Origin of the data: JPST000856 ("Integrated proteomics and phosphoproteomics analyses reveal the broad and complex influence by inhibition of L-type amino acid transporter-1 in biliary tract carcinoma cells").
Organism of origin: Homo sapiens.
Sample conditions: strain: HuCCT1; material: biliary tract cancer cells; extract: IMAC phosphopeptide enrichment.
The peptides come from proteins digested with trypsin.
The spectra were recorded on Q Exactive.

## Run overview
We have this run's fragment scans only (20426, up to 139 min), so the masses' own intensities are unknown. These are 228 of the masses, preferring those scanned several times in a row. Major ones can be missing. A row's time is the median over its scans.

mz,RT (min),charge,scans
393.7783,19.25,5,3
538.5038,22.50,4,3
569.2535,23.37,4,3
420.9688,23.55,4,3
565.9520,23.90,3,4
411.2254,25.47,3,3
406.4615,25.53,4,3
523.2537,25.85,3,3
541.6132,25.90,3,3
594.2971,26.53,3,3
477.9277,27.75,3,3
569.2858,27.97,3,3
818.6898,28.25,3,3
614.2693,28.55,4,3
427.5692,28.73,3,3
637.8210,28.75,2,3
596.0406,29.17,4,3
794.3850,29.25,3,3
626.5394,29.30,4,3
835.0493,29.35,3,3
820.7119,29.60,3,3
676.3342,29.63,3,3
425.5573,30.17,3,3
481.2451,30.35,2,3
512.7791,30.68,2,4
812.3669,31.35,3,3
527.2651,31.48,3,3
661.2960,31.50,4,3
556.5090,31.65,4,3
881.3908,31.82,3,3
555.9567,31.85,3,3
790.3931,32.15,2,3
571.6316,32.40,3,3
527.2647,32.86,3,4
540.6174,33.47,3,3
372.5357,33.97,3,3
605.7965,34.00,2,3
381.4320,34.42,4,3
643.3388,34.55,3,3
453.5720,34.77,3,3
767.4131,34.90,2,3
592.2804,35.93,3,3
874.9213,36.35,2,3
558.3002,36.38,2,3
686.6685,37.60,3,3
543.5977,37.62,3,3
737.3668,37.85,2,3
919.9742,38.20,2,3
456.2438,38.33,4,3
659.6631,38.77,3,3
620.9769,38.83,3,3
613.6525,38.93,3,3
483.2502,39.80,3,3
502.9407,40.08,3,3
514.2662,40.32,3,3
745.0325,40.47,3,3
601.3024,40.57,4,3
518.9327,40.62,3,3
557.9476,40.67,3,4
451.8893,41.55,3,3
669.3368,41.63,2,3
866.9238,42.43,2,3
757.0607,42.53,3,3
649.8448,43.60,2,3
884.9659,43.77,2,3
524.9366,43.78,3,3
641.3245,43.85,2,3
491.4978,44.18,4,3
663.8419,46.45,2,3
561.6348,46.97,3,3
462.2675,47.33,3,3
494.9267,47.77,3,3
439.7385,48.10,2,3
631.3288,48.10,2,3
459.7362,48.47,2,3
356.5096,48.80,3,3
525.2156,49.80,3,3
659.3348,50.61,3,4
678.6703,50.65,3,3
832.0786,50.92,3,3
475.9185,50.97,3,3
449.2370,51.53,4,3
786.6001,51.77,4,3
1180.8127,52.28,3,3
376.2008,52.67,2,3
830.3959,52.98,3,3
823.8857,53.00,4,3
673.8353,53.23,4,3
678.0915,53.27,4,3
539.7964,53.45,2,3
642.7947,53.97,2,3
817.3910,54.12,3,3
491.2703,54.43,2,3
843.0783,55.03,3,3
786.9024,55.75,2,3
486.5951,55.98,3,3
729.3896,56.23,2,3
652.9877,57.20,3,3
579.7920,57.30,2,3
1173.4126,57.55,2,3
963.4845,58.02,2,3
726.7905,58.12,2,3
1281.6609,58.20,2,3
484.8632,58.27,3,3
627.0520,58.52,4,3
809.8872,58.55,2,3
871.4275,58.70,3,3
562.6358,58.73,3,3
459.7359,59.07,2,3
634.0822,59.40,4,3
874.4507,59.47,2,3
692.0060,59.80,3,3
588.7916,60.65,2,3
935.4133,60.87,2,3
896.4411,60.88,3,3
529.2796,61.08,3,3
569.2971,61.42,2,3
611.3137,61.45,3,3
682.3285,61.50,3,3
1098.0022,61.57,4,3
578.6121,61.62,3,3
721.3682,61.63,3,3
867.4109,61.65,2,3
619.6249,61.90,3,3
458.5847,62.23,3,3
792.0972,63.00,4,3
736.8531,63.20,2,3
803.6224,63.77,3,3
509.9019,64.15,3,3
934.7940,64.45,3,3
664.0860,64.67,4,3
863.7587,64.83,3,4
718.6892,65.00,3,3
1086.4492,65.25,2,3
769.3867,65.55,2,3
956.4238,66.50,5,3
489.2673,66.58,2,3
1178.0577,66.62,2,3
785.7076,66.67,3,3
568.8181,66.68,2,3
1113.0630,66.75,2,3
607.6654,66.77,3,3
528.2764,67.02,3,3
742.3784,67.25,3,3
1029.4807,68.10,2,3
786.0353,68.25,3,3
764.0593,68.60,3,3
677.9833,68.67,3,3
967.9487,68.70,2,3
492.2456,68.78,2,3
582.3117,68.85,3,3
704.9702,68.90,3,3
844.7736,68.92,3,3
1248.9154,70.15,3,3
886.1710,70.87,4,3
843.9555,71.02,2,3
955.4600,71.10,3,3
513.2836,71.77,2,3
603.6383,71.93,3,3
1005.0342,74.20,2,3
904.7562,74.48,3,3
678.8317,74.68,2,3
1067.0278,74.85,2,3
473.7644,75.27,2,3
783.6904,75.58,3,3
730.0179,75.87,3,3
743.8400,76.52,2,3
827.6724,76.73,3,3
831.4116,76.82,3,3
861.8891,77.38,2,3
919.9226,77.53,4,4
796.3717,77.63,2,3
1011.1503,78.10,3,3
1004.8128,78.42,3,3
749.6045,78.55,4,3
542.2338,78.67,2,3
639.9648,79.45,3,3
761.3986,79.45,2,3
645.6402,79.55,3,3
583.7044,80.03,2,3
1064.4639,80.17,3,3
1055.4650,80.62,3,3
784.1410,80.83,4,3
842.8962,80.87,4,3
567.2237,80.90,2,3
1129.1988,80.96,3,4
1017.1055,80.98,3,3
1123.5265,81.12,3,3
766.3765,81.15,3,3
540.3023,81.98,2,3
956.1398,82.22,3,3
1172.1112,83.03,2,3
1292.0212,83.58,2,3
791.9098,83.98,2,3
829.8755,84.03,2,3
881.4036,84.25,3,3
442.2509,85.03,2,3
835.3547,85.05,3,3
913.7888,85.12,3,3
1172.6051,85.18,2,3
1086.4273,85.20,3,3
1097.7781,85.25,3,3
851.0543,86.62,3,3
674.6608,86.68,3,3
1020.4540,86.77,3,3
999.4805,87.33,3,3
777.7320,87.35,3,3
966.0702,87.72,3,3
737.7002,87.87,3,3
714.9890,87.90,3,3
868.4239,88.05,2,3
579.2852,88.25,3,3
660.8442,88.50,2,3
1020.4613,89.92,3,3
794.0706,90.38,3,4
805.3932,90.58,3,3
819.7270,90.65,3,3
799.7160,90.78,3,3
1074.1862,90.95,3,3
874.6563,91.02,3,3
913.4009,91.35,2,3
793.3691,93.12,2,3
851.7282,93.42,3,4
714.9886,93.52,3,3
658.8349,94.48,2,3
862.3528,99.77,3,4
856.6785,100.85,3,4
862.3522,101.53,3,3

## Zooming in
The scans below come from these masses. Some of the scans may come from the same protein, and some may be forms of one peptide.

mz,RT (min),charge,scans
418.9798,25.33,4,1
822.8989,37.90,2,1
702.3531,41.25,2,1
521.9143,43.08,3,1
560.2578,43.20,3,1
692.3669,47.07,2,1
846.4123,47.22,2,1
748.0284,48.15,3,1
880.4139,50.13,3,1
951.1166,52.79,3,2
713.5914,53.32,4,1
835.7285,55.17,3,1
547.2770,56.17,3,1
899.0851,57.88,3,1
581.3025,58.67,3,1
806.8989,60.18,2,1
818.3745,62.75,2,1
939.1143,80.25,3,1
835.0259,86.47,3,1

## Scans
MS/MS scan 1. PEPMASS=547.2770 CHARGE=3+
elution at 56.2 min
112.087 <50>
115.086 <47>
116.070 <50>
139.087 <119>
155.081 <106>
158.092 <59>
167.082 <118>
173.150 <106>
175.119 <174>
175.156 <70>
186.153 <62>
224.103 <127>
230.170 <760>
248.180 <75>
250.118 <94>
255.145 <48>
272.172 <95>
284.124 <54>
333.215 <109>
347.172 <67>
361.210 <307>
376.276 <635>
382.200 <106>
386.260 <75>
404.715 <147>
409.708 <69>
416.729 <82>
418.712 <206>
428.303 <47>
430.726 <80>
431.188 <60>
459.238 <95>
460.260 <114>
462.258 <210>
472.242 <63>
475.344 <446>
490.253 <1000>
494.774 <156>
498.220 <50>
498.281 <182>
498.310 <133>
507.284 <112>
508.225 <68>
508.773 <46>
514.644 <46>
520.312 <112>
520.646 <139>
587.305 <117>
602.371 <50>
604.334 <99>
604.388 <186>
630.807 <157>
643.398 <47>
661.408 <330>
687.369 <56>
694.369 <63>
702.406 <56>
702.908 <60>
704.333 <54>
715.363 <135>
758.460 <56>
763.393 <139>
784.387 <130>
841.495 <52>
Interpretation: (+229.16)-MEPQS(+79.97)PGEVK(+229.16)
Confidence in the match: firm, 99%
From: Histone-lysine N-methyltransferase MECOM (MECOM, Q03112)
Fragment annotation:
155.081,internal-PG
230.170,tag ion
284.124,internal-PGE
333.215,a1+
361.210,b1+
376.276,y1+
462.258,a2+
472.242,b2-H2O+
475.344,y2+
490.253,b2+
587.305,b3+
604.388,y3+
643.398,y4-H2O+
661.408,y4+
687.369,a4+
715.363,b4+
758.460,y5+
784.387,b5-H3PO4+

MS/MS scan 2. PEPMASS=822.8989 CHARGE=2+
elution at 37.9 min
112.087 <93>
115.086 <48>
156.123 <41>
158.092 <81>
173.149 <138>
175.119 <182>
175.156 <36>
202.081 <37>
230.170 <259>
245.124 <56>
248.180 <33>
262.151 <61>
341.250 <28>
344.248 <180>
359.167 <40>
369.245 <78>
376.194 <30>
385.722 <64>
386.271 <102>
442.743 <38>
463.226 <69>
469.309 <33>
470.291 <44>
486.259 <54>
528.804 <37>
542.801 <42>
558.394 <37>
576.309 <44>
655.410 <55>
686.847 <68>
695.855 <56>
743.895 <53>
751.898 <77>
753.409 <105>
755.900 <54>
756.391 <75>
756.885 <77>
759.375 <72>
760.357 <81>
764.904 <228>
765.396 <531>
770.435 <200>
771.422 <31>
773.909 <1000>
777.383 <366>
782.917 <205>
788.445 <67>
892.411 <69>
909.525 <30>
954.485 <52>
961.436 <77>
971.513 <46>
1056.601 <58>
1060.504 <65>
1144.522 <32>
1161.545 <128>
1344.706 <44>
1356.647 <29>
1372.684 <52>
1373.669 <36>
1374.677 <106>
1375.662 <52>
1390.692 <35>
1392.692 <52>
Interpretation: (+229.16)-RTVS(+79.97)DNSLSNSR
Confidence in the match: firm, 98%
From: Formin-binding protein 1 (FNBP1, Q96RU3)
Fragment annotation:
112.087,imm R-NH3
158.092,y1-NH3+
175.119,y1+
202.081,internal-NS
230.170,tag ion
245.124,y2-NH3+
262.151,y2+
359.167,y3-NH3+
376.194,y3+
386.271,b1+
442.743,b6-H3PO4++
463.226,y4+
469.309,b2-H2O+
470.291,b2-NH3+
486.259,b7-H3PO4++
542.801,b8-H3PO4++
558.394,a3+
576.309,y5+
655.410,b4-H3PO4+
686.847,b11-H3PO4++
759.375,y7-H2O+
760.357,y7-NH3+
770.435,b5-H3PO4+
773.909,precursor-H3PO4++
777.383,y7+
892.411,y8+
961.436,y9-H3PO4+
971.513,b7-H3PO4+
1060.504,y10-H3PO4+
1161.545,y11-H3PO4+

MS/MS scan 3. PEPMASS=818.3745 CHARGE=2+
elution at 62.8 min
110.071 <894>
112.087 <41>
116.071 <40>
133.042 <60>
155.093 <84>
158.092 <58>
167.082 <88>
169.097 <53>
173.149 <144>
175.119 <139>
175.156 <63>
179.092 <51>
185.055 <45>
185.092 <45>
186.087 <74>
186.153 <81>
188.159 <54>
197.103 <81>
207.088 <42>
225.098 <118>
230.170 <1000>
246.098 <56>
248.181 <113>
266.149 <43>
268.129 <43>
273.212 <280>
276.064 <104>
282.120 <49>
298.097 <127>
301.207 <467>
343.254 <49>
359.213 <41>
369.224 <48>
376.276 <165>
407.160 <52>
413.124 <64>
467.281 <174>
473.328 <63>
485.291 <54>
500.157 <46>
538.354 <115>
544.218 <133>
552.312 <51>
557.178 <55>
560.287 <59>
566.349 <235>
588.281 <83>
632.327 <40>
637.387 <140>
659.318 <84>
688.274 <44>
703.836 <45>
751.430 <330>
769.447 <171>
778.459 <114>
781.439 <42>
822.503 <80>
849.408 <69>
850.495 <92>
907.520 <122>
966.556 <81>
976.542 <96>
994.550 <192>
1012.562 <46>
Interpretation: (+229.16)-APS(+79.97)VANVGSHC(+57.02)DL
Confidence in the match: firm, 99%
From: Filamin-A (FLNA, P21333)
Fragment annotation:
110.071,imm H
133.042,imm C(cam)
158.092,internal-AN-CO
186.087,internal-AN
197.103,internal-SH-CO
207.088,internal-SH-H2O
225.098,internal-SH
230.170,tag ion
273.212,a1+
276.064,internal-C(+57.02)D
282.120,internal-GSH
298.097,internal-HC(+57.02)
301.207,b1+
407.160,y3+
413.124,internal-HC(+57.02)D
467.281,b3-H3PO4+
500.157,internal-SHC(+57.02)D
544.218,y4+
566.349,b4-H3PO4+
637.387,b5-H3PO4+
688.274,y6+
703.836,b12-H3PO4++
751.430,b6-H3PO4+
849.408,b6+
850.495,b7-H3PO4+
907.520,b8-H3PO4+
994.550,b9-H3PO4+

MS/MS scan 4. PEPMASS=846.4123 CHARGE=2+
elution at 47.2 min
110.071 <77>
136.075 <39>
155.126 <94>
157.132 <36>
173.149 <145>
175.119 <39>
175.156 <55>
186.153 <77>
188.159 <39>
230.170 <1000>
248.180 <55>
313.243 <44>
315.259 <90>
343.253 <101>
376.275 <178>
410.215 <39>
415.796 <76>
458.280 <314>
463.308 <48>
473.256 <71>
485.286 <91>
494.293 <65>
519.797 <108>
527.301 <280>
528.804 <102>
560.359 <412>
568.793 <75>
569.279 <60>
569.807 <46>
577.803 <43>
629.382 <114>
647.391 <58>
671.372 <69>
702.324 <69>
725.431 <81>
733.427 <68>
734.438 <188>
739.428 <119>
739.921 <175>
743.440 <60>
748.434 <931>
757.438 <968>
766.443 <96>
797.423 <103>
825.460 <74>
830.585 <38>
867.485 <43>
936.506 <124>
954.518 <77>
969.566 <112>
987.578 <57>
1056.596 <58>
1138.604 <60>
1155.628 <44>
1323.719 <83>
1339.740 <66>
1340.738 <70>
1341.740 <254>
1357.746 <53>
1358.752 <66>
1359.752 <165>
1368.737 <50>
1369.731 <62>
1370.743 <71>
Interpretation: (+229.16)-LDS(+79.97)PSRS(+79.97)PSK(+229.16)
Confidence in the match: good, 85%
Could also be: (+229.16)-LDS(+79.97)PS(+79.97)RSPSK(+229.16) (speculative, 10%)
From: Phospholipid transfer protein C2CD2L (C2CD2L, O14523)
Fragment annotation for the first candidate:
230.170,tag ion
315.259,a1+
343.253,b1+
376.275,y1+
458.280,b2+
463.308,y2+
485.286,y7-H3PO4++
527.301,b3-H3PO4+
560.359,y3+
629.382,y4-H3PO4+
797.423,precursor-H3PO4++
867.485,b6-H3PO4+
969.566,y7-H3PO4+

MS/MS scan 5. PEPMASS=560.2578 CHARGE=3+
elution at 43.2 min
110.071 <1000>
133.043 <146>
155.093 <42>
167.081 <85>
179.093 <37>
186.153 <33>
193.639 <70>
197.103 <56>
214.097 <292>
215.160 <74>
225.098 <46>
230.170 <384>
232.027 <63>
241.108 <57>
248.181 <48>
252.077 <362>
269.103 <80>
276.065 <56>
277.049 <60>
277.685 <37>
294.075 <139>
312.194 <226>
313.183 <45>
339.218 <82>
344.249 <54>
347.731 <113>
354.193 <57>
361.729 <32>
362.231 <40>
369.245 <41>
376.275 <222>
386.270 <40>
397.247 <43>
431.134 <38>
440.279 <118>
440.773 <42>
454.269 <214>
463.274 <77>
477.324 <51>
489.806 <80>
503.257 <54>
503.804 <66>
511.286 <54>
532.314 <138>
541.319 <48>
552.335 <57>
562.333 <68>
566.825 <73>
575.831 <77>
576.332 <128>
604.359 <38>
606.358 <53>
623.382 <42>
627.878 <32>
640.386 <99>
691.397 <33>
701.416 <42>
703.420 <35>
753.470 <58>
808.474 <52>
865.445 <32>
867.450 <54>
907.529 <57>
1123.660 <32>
Interpretation: (+229.16)-RAPS(+79.97)VANVGSHC(+57.02)D
Confidence in the match: firm, 99%
From: Filamin-A (FLNA, P21333)
Fragment annotation:
110.071,imm H
133.043,imm C(cam)
193.639,b1++
230.170,tag ion
276.065,y2-H2O+
277.685,b3++
294.075,y2+
312.194,b4-H3PO4++
361.729,b5-H3PO4++
386.270,b1+
397.247,b6-H3PO4++
431.134,y3+
440.279,b2-NH3+
454.269,b7-H3PO4++
503.257,b7++
503.804,b8-H3PO4++
532.314,b9-H3PO4++
575.831,b10-H3PO4++
623.382,b4-H3PO4+
907.529,b7-H3PO4+

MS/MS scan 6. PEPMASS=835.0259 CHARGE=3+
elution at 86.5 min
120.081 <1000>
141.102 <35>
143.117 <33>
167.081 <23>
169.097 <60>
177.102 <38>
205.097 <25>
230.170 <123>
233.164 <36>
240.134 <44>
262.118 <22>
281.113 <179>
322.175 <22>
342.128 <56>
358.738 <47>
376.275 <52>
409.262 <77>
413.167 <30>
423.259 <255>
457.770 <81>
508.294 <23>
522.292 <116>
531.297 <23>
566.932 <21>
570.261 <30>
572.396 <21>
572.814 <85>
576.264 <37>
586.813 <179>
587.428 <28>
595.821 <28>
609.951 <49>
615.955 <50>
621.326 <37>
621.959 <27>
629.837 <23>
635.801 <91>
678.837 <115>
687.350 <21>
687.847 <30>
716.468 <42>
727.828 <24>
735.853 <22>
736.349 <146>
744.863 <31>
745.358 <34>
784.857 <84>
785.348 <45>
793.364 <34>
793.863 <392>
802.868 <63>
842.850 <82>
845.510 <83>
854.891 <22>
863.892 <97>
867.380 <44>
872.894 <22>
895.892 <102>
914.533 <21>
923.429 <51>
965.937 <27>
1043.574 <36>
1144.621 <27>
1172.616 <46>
Interpretation: none found

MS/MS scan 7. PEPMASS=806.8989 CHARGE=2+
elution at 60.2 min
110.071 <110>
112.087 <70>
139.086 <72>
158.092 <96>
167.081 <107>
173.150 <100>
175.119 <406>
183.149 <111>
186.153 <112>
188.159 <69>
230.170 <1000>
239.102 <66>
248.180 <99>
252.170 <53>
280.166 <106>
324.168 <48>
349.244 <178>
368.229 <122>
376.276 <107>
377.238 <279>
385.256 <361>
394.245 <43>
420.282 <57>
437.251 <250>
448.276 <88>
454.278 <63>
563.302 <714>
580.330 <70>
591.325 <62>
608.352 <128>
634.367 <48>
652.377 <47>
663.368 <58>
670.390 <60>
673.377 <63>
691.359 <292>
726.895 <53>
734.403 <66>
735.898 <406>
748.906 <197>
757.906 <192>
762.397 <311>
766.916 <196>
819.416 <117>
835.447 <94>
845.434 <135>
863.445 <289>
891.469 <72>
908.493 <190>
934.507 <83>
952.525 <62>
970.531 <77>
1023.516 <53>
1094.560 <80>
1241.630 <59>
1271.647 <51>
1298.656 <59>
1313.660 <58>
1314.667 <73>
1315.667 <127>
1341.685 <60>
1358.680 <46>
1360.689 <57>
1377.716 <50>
Interpretation: (+229.16)-FADQATPTS(+79.97)PIR
Confidence in the match: good, 95%
From: Filamin-A (FLNA, P21333)
Fragment annotation:
112.087,imm R-NH3
158.092,y1-NH3+
175.119,y1+
230.170,tag ion
349.244,a1+
368.229,y3-NH3+
377.238,b1+
385.256,y3+
420.282,a2+
448.276,b2+
454.278,y4-H3PO4+
563.302,b3+
652.377,y6-H3PO4+
663.368,a4+
691.359,b4+
734.403,a5+
757.906,precursor-H3PO4++
762.397,b5+
835.447,a6+
845.434,b6-H2O+
863.445,b6+
952.525,y9-H3PO4+

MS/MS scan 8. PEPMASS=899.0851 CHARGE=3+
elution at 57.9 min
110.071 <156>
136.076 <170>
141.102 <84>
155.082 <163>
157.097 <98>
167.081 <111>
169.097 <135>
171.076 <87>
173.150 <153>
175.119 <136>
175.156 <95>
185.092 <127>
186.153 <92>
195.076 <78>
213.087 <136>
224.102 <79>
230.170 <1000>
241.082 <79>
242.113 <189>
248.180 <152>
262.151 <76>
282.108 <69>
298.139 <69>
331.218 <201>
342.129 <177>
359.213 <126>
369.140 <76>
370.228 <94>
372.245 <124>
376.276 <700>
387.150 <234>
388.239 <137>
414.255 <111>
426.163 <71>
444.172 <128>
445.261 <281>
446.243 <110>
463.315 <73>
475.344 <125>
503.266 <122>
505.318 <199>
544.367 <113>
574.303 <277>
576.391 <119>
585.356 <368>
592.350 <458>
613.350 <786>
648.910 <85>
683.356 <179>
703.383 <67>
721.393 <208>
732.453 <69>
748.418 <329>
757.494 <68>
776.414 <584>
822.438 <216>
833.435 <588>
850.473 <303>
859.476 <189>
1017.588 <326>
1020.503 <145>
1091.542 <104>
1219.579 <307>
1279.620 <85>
Interpretation: (+229.16)-TGGPAYGPSSDVSTAS(+79.97)ETESEK(+229.16)
Confidence in the match: good, 95%
From: RNA-binding protein FXR2 (FXR2, P51116)
Fragment annotation:
136.076,imm Y
141.102,internal-PA-CO
155.082,internal-GP
157.097,internal-PS-CO
167.081,internal-PS-H2O
169.097,internal-PA
185.092,internal-PS
224.102,internal-GPS-H2O
230.170,tag ion
242.113,internal-GPS
331.218,b1+
370.228,b2-H2O+
376.276,y1+
387.150,internal-PSSD
388.239,b2+
445.261,b3+
505.318,y2+
585.356,a5+
592.350,y3+
613.350,b5+
703.383,y4-H2O+
721.393,y4+
748.418,a6+
776.414,b6+
822.438,y5+
833.435,b7+
1020.503,y7-H3PO4+
1091.542,y8-H3PO4+
1219.579,b11+
1279.620,y10-H3PO4+

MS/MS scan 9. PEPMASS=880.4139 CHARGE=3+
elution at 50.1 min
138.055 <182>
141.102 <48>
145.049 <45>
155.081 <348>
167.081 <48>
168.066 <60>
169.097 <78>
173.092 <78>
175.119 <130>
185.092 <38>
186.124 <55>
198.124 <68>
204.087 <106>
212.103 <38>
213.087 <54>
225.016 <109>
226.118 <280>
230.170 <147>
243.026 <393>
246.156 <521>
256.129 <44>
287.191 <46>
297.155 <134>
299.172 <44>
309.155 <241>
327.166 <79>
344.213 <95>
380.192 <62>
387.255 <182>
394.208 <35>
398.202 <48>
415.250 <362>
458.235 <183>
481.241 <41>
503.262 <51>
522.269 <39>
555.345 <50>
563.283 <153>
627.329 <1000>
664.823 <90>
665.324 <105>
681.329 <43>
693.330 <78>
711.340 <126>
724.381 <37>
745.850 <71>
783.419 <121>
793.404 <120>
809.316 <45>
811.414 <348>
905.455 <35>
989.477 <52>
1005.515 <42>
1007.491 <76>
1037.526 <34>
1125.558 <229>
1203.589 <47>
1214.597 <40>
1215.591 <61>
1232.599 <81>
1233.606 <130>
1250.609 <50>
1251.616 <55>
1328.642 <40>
Interpretation: (+229.16)-GGAPDPSPGATATPGAPAQPSS(+79.97)PDAR
Confidence in the match: fair, 75%
Could also be: (+229.16)-GGAPDPSPGATATPGAPAQPS(+79.97)SPDAR (speculative, 15%)
From: Zinc finger and BTB domain-containing protein 7A (ZBTB7A, O95365)
Fragment annotation for the first candidate:
141.102,internal-AP-CO
155.081,internal-PG
167.081,internal-PS-H2O
169.097,internal-AP
173.092,internal-AT
175.119,y1+
185.092,internal-PS
198.124,internal-QP-CO
213.087,internal-PD
226.118,internal-QP
230.170,tag ion
246.156,y2+
256.129,internal-TPG
287.191,b1+
297.155,internal-PAQ
327.166,internal-PGAT
344.213,b2+
387.255,a3+
394.208,internal-PAQP
398.202,internal-PGATA
415.250,b3+
458.235,y4+
481.241,internal-PAQPS
522.269,internal-PGAPAQ
627.329,b5+
711.340,y7-H3PO4+
724.381,b6+
783.419,a7+
793.404,b7-H2O+
809.316,y7+
811.414,b7+
1007.491,y10-H3PO4+
1232.599,y13-H3PO4+

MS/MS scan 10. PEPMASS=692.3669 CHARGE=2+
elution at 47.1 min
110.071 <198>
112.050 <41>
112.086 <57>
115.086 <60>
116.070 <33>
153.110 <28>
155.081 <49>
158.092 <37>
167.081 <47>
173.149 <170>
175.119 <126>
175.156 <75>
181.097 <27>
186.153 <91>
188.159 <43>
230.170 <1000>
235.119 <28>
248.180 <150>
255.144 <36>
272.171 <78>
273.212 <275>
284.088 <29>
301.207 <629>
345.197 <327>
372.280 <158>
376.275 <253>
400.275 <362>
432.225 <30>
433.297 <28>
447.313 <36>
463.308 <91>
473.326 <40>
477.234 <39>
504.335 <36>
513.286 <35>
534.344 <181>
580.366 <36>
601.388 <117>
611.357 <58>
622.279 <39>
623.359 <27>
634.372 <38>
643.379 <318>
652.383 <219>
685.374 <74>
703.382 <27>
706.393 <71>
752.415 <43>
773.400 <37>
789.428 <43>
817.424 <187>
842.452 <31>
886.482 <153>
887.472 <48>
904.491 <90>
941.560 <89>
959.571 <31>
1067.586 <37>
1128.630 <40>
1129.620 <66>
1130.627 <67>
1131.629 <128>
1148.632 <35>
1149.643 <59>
Interpretation: (+229.16)-AVPT(+79.97)GDASK(+229.16)
Confidence in the match: firm, 99%
From: Filamin-A (FLNA, P21333)
Fragment annotation:
230.170,tag ion
273.212,a1+
301.207,b1+
372.280,a2+
376.275,y1+
400.275,b2+
463.308,y2+
534.344,y3+
580.366,b4-H3PO4+
643.379,precursor-H3PO4++
706.393,y5+
752.415,b6-H3PO4+
789.428,y6-H3PO4+
886.482,y7-H3PO4+

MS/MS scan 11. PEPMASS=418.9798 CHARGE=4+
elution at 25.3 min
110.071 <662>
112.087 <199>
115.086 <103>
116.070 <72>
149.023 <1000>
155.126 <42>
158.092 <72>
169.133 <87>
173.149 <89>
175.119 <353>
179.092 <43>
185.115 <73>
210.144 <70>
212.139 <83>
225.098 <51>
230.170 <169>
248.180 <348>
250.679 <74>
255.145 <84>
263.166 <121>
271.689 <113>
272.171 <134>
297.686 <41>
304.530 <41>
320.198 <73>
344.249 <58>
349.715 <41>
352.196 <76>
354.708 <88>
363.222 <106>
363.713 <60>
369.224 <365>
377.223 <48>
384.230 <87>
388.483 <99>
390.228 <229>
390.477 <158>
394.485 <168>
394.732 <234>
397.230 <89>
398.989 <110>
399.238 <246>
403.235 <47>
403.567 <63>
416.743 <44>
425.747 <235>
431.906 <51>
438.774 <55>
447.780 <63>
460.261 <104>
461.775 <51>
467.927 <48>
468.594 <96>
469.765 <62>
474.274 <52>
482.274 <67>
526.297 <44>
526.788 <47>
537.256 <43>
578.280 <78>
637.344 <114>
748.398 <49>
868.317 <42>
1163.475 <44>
Interpretation: (+229.16)-RRNS(+79.97)PVERPPR
Confidence in the match: firm, 99%
From: Ubiquitin carboxyl-terminal hydrolase 19 (USP19, O94966)
Fragment annotation:
112.087,imm R-NH3
158.092,y1-NH3+
175.119,y1+
185.115,y3++
230.170,tag ion
255.145,y2-NH3+
263.166,y4++
271.689,b2++
272.171,y2+
320.198,b3-NH3++
352.196,y3-NH3+
363.222,b4-H3PO4++
369.224,y3+
377.223,y6++
394.485,precursor-H3PO4++++
416.743,y7-H2O++
425.747,y7++
460.261,y8-H3PO4++
482.274,internal-PVER
637.344,y5-NH3+

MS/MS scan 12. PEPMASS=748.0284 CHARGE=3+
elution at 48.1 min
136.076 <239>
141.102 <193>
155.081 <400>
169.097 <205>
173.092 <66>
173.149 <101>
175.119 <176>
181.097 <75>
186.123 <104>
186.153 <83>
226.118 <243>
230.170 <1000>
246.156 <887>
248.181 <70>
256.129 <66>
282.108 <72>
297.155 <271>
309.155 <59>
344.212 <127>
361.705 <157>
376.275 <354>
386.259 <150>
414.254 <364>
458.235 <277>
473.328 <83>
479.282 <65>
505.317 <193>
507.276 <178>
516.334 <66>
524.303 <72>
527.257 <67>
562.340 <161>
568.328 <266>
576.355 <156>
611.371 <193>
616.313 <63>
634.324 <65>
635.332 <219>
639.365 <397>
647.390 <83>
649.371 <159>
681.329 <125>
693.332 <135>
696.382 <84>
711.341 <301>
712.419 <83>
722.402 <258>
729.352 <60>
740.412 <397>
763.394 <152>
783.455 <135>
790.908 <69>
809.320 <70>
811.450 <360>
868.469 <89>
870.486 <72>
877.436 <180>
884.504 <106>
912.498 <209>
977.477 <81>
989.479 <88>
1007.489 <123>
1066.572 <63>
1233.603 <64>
Interpretation: (+229.16)-PSPGATATPGAPAQPSS(+79.97)PDAR
Confidence in the match: good, 95%
From: Zinc finger and BTB domain-containing protein 7A (ZBTB7A, O95365)
Fragment annotation:
175.119,y1+
181.097,y3++
226.118,internal-PGA
230.170,tag ion
246.156,y2+
256.129,internal-TPG
297.155,internal-PAQ
386.259,a2+
414.254,b2+
458.235,y4+
527.257,y5-H3PO4+
568.328,b4+
611.371,a5+
639.365,b5+
711.341,y7-H3PO4+
712.419,a6+
722.402,b6-H2O+
740.412,b6+
783.455,a7+
809.320,y7+
811.450,b7+
884.504,a8+
912.498,b8+
1007.489,y10-H3PO4+
1066.572,b10+

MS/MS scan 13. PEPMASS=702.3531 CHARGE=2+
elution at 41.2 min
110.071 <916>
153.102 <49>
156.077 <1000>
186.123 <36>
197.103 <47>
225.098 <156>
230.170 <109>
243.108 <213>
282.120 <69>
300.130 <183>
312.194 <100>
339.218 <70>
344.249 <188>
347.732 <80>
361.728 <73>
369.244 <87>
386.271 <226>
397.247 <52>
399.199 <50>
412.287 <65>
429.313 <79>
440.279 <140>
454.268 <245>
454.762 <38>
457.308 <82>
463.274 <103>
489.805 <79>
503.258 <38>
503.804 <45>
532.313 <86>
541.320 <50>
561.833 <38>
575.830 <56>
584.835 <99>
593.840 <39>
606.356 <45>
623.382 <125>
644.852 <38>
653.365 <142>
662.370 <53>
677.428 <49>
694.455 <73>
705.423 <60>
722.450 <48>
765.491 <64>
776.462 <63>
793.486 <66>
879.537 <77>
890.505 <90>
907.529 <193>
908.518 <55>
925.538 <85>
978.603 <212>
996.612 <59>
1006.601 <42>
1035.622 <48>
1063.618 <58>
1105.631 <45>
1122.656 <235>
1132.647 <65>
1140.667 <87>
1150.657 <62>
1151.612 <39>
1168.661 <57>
Compared with scan 5, this peptide measures about 275.06 Da lighter. Shared peaks include that scan's b1+ and b7++. Moved by the same mass: that scan's y3+ to 156.077 (y1+ here).
Interpretation: (+229.16)-RAPS(+79.97)VANVGSH
Confidence in the match: firm, 99%
From: Filamin-A (FLNA, P21333)
Fragment annotation:
110.071,imm H
156.077,y1+
225.098,y2-H2O+
230.170,tag ion
243.108,y2+
282.120,y3-H2O+
300.130,y3+
361.728,b5-H3PO4++
386.271,b1+
397.247,b6-H3PO4++
399.199,y4+
429.313,a2+
440.279,b2-NH3+
454.268,b7-H3PO4++
457.308,b2+
503.258,b7++
503.804,b8-H3PO4++
532.313,b9-H3PO4++
575.830,b10-H3PO4++
623.382,b4-H3PO4+
653.365,precursor-H3PO4++
722.450,b5-H3PO4+
793.486,b6-H3PO4+
907.529,b7-H3PO4+
1006.601,b8-H3PO4+
1063.618,b9-H3PO4+
1150.657,b10-H3PO4+

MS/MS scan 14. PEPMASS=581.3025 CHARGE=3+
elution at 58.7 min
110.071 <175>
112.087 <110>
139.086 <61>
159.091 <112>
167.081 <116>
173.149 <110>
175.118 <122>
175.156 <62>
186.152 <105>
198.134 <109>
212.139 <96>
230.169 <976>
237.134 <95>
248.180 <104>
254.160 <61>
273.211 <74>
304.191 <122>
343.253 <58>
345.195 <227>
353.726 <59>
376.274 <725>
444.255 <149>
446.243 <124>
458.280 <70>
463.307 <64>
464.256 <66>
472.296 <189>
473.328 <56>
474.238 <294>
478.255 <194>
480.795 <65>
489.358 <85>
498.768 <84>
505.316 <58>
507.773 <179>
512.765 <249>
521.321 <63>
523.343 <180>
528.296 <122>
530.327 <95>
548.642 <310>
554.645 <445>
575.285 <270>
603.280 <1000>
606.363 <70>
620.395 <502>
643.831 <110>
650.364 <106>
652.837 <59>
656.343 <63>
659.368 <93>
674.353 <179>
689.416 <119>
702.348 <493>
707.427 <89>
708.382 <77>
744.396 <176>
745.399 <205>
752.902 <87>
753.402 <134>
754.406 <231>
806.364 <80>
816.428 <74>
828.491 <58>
Interpretation: (+229.16)-DEEVPRS(+79.97)PFK(+229.16)
Confidence in the match: firm, 99%
From: Filamin-A (FLNA, P21333)
Fragment annotation:
112.087,imm R-NH3
230.169,tag ion
254.160,internal-PR
345.195,b1+
376.274,y1+
446.243,a2+
474.238,b2+
478.255,b6++
512.765,b7-H3PO4++
521.321,y7-H3PO4++
523.343,y2+
548.642,precursor-H3PO4+++
575.285,a3+
603.280,b3+
620.395,y3+
650.364,y9-H3PO4++
674.353,a4+
689.416,y4-H3PO4+
702.348,b4+

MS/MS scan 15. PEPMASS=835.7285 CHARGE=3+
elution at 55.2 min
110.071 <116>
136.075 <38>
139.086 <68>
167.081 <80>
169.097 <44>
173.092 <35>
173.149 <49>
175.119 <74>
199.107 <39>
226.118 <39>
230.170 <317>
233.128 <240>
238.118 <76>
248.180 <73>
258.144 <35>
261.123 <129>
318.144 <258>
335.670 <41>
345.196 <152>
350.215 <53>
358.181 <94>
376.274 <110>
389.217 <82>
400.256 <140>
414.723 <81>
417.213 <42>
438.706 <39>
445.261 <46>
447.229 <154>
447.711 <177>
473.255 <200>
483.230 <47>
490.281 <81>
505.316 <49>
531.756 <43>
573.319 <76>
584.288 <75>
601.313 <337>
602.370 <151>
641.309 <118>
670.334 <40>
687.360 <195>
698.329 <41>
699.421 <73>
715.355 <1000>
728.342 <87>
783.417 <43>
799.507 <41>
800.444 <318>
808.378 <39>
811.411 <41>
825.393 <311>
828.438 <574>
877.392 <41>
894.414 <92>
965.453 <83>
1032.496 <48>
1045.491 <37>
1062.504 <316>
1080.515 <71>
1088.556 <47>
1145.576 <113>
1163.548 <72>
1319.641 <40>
Interpretation: (+229.16)-DQQNLPYGVTPAS(+79.97)PSGHSQGR
Confidence in the match: firm, 99%
From: Serine/threonine-protein kinase MARK2 (MARK2, Q7KZI7)
Fragment annotation:
110.071,imm H
136.075,imm Y
169.097,internal-PA
175.119,y1+
199.107,internal-TP
230.170,tag ion
233.128,internal-PY-CO
258.144,internal-GVT
261.123,internal-PY
318.144,internal-PYG
345.196,b1+
417.213,internal-PYGV
445.261,a2+
447.229,y4+
447.711,y9-H3PO4++
473.255,b2+
483.230,y10-H3PO4++
531.756,y11-H3PO4++
573.319,a3+
584.288,y5+
601.313,b3+
641.309,y6+
687.360,a4+
698.329,b4-NH3+
715.355,b4+
728.342,y7+
800.444,a5+
811.411,b5-NH3+
825.393,y8+
828.438,b5+
894.414,y9-H3PO4+
965.453,y10-H3PO4+
1062.504,y11-H3PO4+
1088.556,b7+
1145.576,b8+
1163.548,y12-H3PO4+
1319.641,y14-H3PO4+

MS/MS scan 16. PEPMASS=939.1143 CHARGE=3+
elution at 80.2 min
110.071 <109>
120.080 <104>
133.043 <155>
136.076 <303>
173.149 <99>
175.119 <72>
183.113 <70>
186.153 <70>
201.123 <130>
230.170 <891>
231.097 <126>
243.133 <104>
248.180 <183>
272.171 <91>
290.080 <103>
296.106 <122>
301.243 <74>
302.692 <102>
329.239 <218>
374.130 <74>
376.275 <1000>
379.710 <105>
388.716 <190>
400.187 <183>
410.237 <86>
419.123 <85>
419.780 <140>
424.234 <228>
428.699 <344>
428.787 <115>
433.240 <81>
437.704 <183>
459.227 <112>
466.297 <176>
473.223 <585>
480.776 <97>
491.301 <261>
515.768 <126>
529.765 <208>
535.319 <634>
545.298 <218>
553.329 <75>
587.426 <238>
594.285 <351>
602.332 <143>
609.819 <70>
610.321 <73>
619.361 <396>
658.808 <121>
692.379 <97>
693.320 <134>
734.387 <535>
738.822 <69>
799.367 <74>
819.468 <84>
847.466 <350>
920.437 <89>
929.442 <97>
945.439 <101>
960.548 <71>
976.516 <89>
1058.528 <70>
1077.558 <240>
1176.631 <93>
Interpretation: (+229.16)-VHS(+79.97)PSGALEEC(+57.02)YVTEIDQDK(+229.16)
Confidence in the match: tentative, 55%
Could also be: (+229.16)-VHSPS(+79.97)GALEEC(+57.02)YVTEIDQDK(+229.16) (tentative, 40%)
From: Filamin-A (FLNA, P21333)
Fragment annotation for the first candidate:
110.071,imm H
133.043,imm C(cam)
136.076,imm Y
183.113,internal-VT-H2O
201.123,internal-VT
230.170,tag ion
231.097,internal-TE
243.133,internal-LE
290.080,internal-EC(+57.02)
301.243,a1+
329.239,b1+
376.275,y1+
388.716,b6-H3PO4++
400.187,b5-H2O++
419.123,internal-EEC(+57.02)
428.699,b6-H2O++
437.704,b6++
466.297,b2+
473.223,b7++
480.776,b8-H3PO4++
491.301,y2+
529.765,b8++
535.319,b3-H3PO4+
545.298,b9-H3PO4++
594.285,b9++
602.332,y3-NH3+
609.819,b10-H3PO4++
610.321,b10-H3PO4++ isotope
619.361,y3+
658.808,b10++
734.387,y4+
738.822,b11++
799.367,b5-H2O+
847.466,y5+
945.439,b7+
960.548,b8-H3PO4+
976.516,y6+
1058.528,b8+
1077.558,y7+
1176.631,y8+

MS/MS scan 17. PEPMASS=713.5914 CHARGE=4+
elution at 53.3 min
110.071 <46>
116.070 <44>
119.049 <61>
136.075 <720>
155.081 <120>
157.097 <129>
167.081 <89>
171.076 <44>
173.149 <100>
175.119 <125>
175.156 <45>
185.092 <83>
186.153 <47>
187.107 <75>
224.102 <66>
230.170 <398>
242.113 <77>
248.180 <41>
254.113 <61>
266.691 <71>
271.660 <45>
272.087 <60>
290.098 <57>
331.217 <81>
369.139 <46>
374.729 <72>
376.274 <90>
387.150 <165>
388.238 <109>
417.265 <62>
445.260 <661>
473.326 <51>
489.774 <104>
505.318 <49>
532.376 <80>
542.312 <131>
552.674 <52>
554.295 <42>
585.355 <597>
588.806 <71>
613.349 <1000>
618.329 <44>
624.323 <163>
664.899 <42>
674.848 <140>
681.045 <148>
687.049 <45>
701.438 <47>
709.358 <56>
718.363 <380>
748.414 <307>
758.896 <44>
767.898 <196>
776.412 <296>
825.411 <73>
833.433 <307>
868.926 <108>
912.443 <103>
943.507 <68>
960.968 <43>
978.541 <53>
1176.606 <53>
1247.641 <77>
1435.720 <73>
Compared with scan 8, this peptide measures about 156.10 Da heavier. The peaks in common include that scan's b1+, b2+, b3+, b5+, b6+ and b7+. Moved by the same mass: scan 8's y1+ to 532.376 (y2+ here), y5+ to 978.541 (y6+ here).
Interpretation: (+229.16)-TGGPAYGPSSDVSTAS(+79.97)ETESEK(+229.16)R
Confidence in the match: firm, 99%
From: RNA-binding protein FXR2 (FXR2, P51116)
Fragment annotation:
136.075,imm Y
155.081,internal-GP
157.097,internal-PS-CO
167.081,internal-PS-H2O
175.119,y1+
185.092,internal-PS
187.107,internal-VS
224.102,internal-GPS-H2O
230.170,tag ion
242.113,internal-GPS
266.691,y2++
272.087,internal-SSD-H2O
290.098,internal-SSD
331.217,b1+
374.729,y4++
387.150,internal-PSSD
388.238,b2+
417.265,a3+
445.260,b3+
489.774,y6++
532.376,y2+
542.312,b4+
554.295,y7++
585.355,a5+
588.806,y8-H3PO4++
613.349,b5+
624.323,y9-H3PO4++
674.848,y10-H3PO4++
718.363,y11-H3PO4++
748.414,a6+
767.898,y12-H3PO4++
776.412,b6+
825.411,y13-H3PO4++
833.433,b7+
868.926,y14-H3PO4++
912.443,y15-H3PO4++
960.968,y16-H3PO4++
978.541,y6+
1176.606,y8-H3PO4+
1247.641,y9-H3PO4+
1435.720,y11-H3PO4+

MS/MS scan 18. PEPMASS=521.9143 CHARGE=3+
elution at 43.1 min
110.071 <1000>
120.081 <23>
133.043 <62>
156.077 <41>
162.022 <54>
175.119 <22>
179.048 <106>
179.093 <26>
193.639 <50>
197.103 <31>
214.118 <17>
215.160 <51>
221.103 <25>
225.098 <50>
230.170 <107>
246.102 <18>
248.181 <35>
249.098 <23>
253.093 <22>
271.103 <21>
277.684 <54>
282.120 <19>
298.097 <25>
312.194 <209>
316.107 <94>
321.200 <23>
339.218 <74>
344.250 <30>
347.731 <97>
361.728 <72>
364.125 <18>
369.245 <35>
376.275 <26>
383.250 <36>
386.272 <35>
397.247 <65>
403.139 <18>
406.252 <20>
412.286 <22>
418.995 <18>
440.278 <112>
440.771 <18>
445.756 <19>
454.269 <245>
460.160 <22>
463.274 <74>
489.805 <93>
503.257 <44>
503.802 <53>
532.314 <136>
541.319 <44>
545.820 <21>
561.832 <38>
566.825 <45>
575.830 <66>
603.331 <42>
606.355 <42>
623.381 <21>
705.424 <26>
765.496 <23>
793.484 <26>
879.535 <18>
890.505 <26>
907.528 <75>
Relative to scan 5, this peptide measures about 115.03 Da lighter. Shared peaks include scan 5's b1+, b1++, b3++ and b7++. Moved by the same mass: scan 5's y2+ to 179.048 (y1+ here), y3+ to 316.107 (y2+ here).
Interpretation: (+229.16)-RAPS(+79.97)VANVGSHC(+57.02)
Confidence in the match: firm, 99%
From: Filamin-A (FLNA, P21333)
Fragment annotation:
110.071,imm H
133.043,imm C(cam)
179.048,y1+
193.639,b1++
197.103,internal-SH-CO
214.118,internal-NV
225.098,internal-SH
230.170,tag ion
277.684,b3++
282.120,internal-GSH
298.097,y2-H2O+
312.194,b4-H3PO4++
316.107,y2+
361.728,b5-H3PO4++
364.125,internal-PS(+79.97)V
386.272,b1+
397.247,b6-H3PO4++
403.139,y3+
440.278,b2-NH3+
454.269,b7-H3PO4++
460.160,y4+
503.257,b7++
503.802,b8-H3PO4++
532.314,b9-H3PO4++
575.830,b10-H3PO4++
623.381,b4-H3PO4+
793.484,b6-H3PO4+
907.528,b7-H3PO4+

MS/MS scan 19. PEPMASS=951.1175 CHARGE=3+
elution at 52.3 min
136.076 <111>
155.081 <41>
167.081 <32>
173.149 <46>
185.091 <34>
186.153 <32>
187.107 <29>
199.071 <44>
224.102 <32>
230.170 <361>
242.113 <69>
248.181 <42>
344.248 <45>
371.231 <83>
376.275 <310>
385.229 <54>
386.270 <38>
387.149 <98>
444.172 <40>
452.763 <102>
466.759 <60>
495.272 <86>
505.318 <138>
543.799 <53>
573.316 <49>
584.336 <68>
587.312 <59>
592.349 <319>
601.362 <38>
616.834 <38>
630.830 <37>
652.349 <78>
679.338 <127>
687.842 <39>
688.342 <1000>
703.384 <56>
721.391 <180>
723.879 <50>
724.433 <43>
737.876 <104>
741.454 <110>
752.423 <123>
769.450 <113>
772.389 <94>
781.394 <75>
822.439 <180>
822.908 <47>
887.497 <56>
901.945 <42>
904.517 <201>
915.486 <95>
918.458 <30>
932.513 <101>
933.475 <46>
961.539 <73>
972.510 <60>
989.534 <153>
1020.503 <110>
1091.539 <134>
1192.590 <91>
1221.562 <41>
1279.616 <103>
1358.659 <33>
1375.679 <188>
Relative to scan 8, the neutral mass is about 156.10 Da heavier. Recurring here: that scan's y1+, y2+, y3+, y4+ and y5+. Moved by the same mass: that scan's b3+ to 601.362 (b4+ here), b5+ to 769.450 (b6+ here), b6+ to 932.513 (b7+ here), b7+ to 989.534 (b8+ here), b11+ to 1375.679 (b12+ here).
Interpretation: (+229.16)-RTGGPAYGPSSDVSTAS(+79.97)ETESEK(+229.16)
Confidence in the match: good, 90%
Could also be: (+229.16)-RTGGPAYGPSSDVST(+79.97)ASETESEK(+229.16) (speculative, 5%)
From: RNA-binding protein FXR2 (FXR2, P51116)
Fragment annotation for the first candidate:
136.076,imm Y
155.081,internal-GP
167.081,internal-PS-H2O
185.091,internal-PS
187.107,internal-VS
224.102,internal-GPS-H2O
230.170,tag ion
242.113,internal-GPS
376.275,y1+
385.229,b6++
386.270,b1+
387.149,internal-PSSD
466.759,b7++
495.272,b8++
505.318,y2+
543.799,b9++
584.336,b4-NH3+
587.312,b10++
592.349,y3+
601.362,b4+
630.830,b11++
679.338,b12-H2O++
688.342,b12++
703.384,y4-H2O+
721.391,y4+
737.876,b13++
741.454,a6+
752.423,b6-NH3+
769.450,b6+
772.389,b14-H2O++
781.394,b14++
822.439,y5+
822.908,b15-H2O++
901.945,b17-H3PO4++
904.517,a7+
915.486,b7-NH3+
918.458,precursor-H3PO4+++
932.513,b7+
933.475,y6-H2O+
961.539,a8+
972.510,b8-NH3+
989.534,b8+
1020.503,y7-H3PO4+
1091.539,y8-H3PO4+
1192.590,y9-H3PO4+
1279.616,y10-H3PO4+
1358.659,b12-NH3+
1375.679,b12+

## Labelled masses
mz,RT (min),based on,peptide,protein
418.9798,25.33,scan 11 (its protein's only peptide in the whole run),(+229.16)-RRNS(+79.97)PVERPPR,USP19 (rests on one peptide)
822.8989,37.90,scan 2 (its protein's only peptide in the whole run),(+229.16)-RTVS(+79.97)DNSLSNSR,FNBP1 (rests on one peptide)
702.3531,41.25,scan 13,(+229.16)-RAPS(+79.97)VANVGSH,FLNA
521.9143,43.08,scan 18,(+229.16)-RAPS(+79.97)VANVGSHC(+57.02),FLNA
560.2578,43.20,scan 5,(+229.16)-RAPS(+79.97)VANVGSHC(+57.02)D,FLNA
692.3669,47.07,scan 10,(+229.16)-AVPT(+79.97)GDASK(+229.16),FLNA
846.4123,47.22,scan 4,(+229.16)-LDS(+79.97)PSRS(+79.97)PSK(+229.16) (site uncertain),C2CD2L
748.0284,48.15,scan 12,(+229.16)-PSPGATATPGAPAQPSS(+79.97)PDAR,ZBTB7A
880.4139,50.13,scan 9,(+229.16)-GGAPDPSPGATATPGAPAQPSS(+79.97)PDAR (site uncertain),ZBTB7A
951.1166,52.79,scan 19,(+229.16)-RTGGPAYGPSSDVSTAS(+79.97)ETESEK(+229.16) (site uncertain),FXR2
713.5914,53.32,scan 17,(+229.16)-TGGPAYGPSSDVSTAS(+79.97)ETESEK(+229.16)R,FXR2
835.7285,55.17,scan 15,(+229.16)-DQQNLPYGVTPAS(+79.97)PSGHSQGR,MARK2
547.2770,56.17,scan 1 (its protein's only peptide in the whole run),(+229.16)-MEPQS(+79.97)PGEVK(+229.16),MECOM (rests on one peptide)
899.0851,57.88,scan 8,(+229.16)-TGGPAYGPSSDVSTAS(+79.97)ETESEK(+229.16),FXR2
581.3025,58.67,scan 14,(+229.16)-DEEVPRS(+79.97)PFK(+229.16),FLNA
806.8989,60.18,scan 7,(+229.16)-FADQATPTS(+79.97)PIR,FLNA
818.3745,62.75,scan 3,(+229.16)-APS(+79.97)VANVGSHC(+57.02)DL,FLNA
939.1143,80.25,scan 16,(+229.16)-VHS(+79.97)PSGALEEC(+57.02)YVTEIDQDK(+229.16) (site uncertain),FLNA
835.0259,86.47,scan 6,unknown,-

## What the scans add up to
- Scans 3, 5, 7, 10, 13, 14, 16 and 18: 8 peptides of Filamin-A (FLNA, P21333). These scans cover residues 852-863, 1527-1536, 1636-1644, 2149-2162 and 2368-2387 of its 2647 residues.
- Scans 8, 17 and 19: 3 peptides of RNA-binding protein FXR2 (FXR2, P51116). These scans cover residues 437-460 of its 673 residues.
- Scans 9 and 12: 2 peptides of Zinc finger and BTB domain-containing protein 7A (ZBTB7A, O95365). These scans cover residues 505-530 of its 584 residues.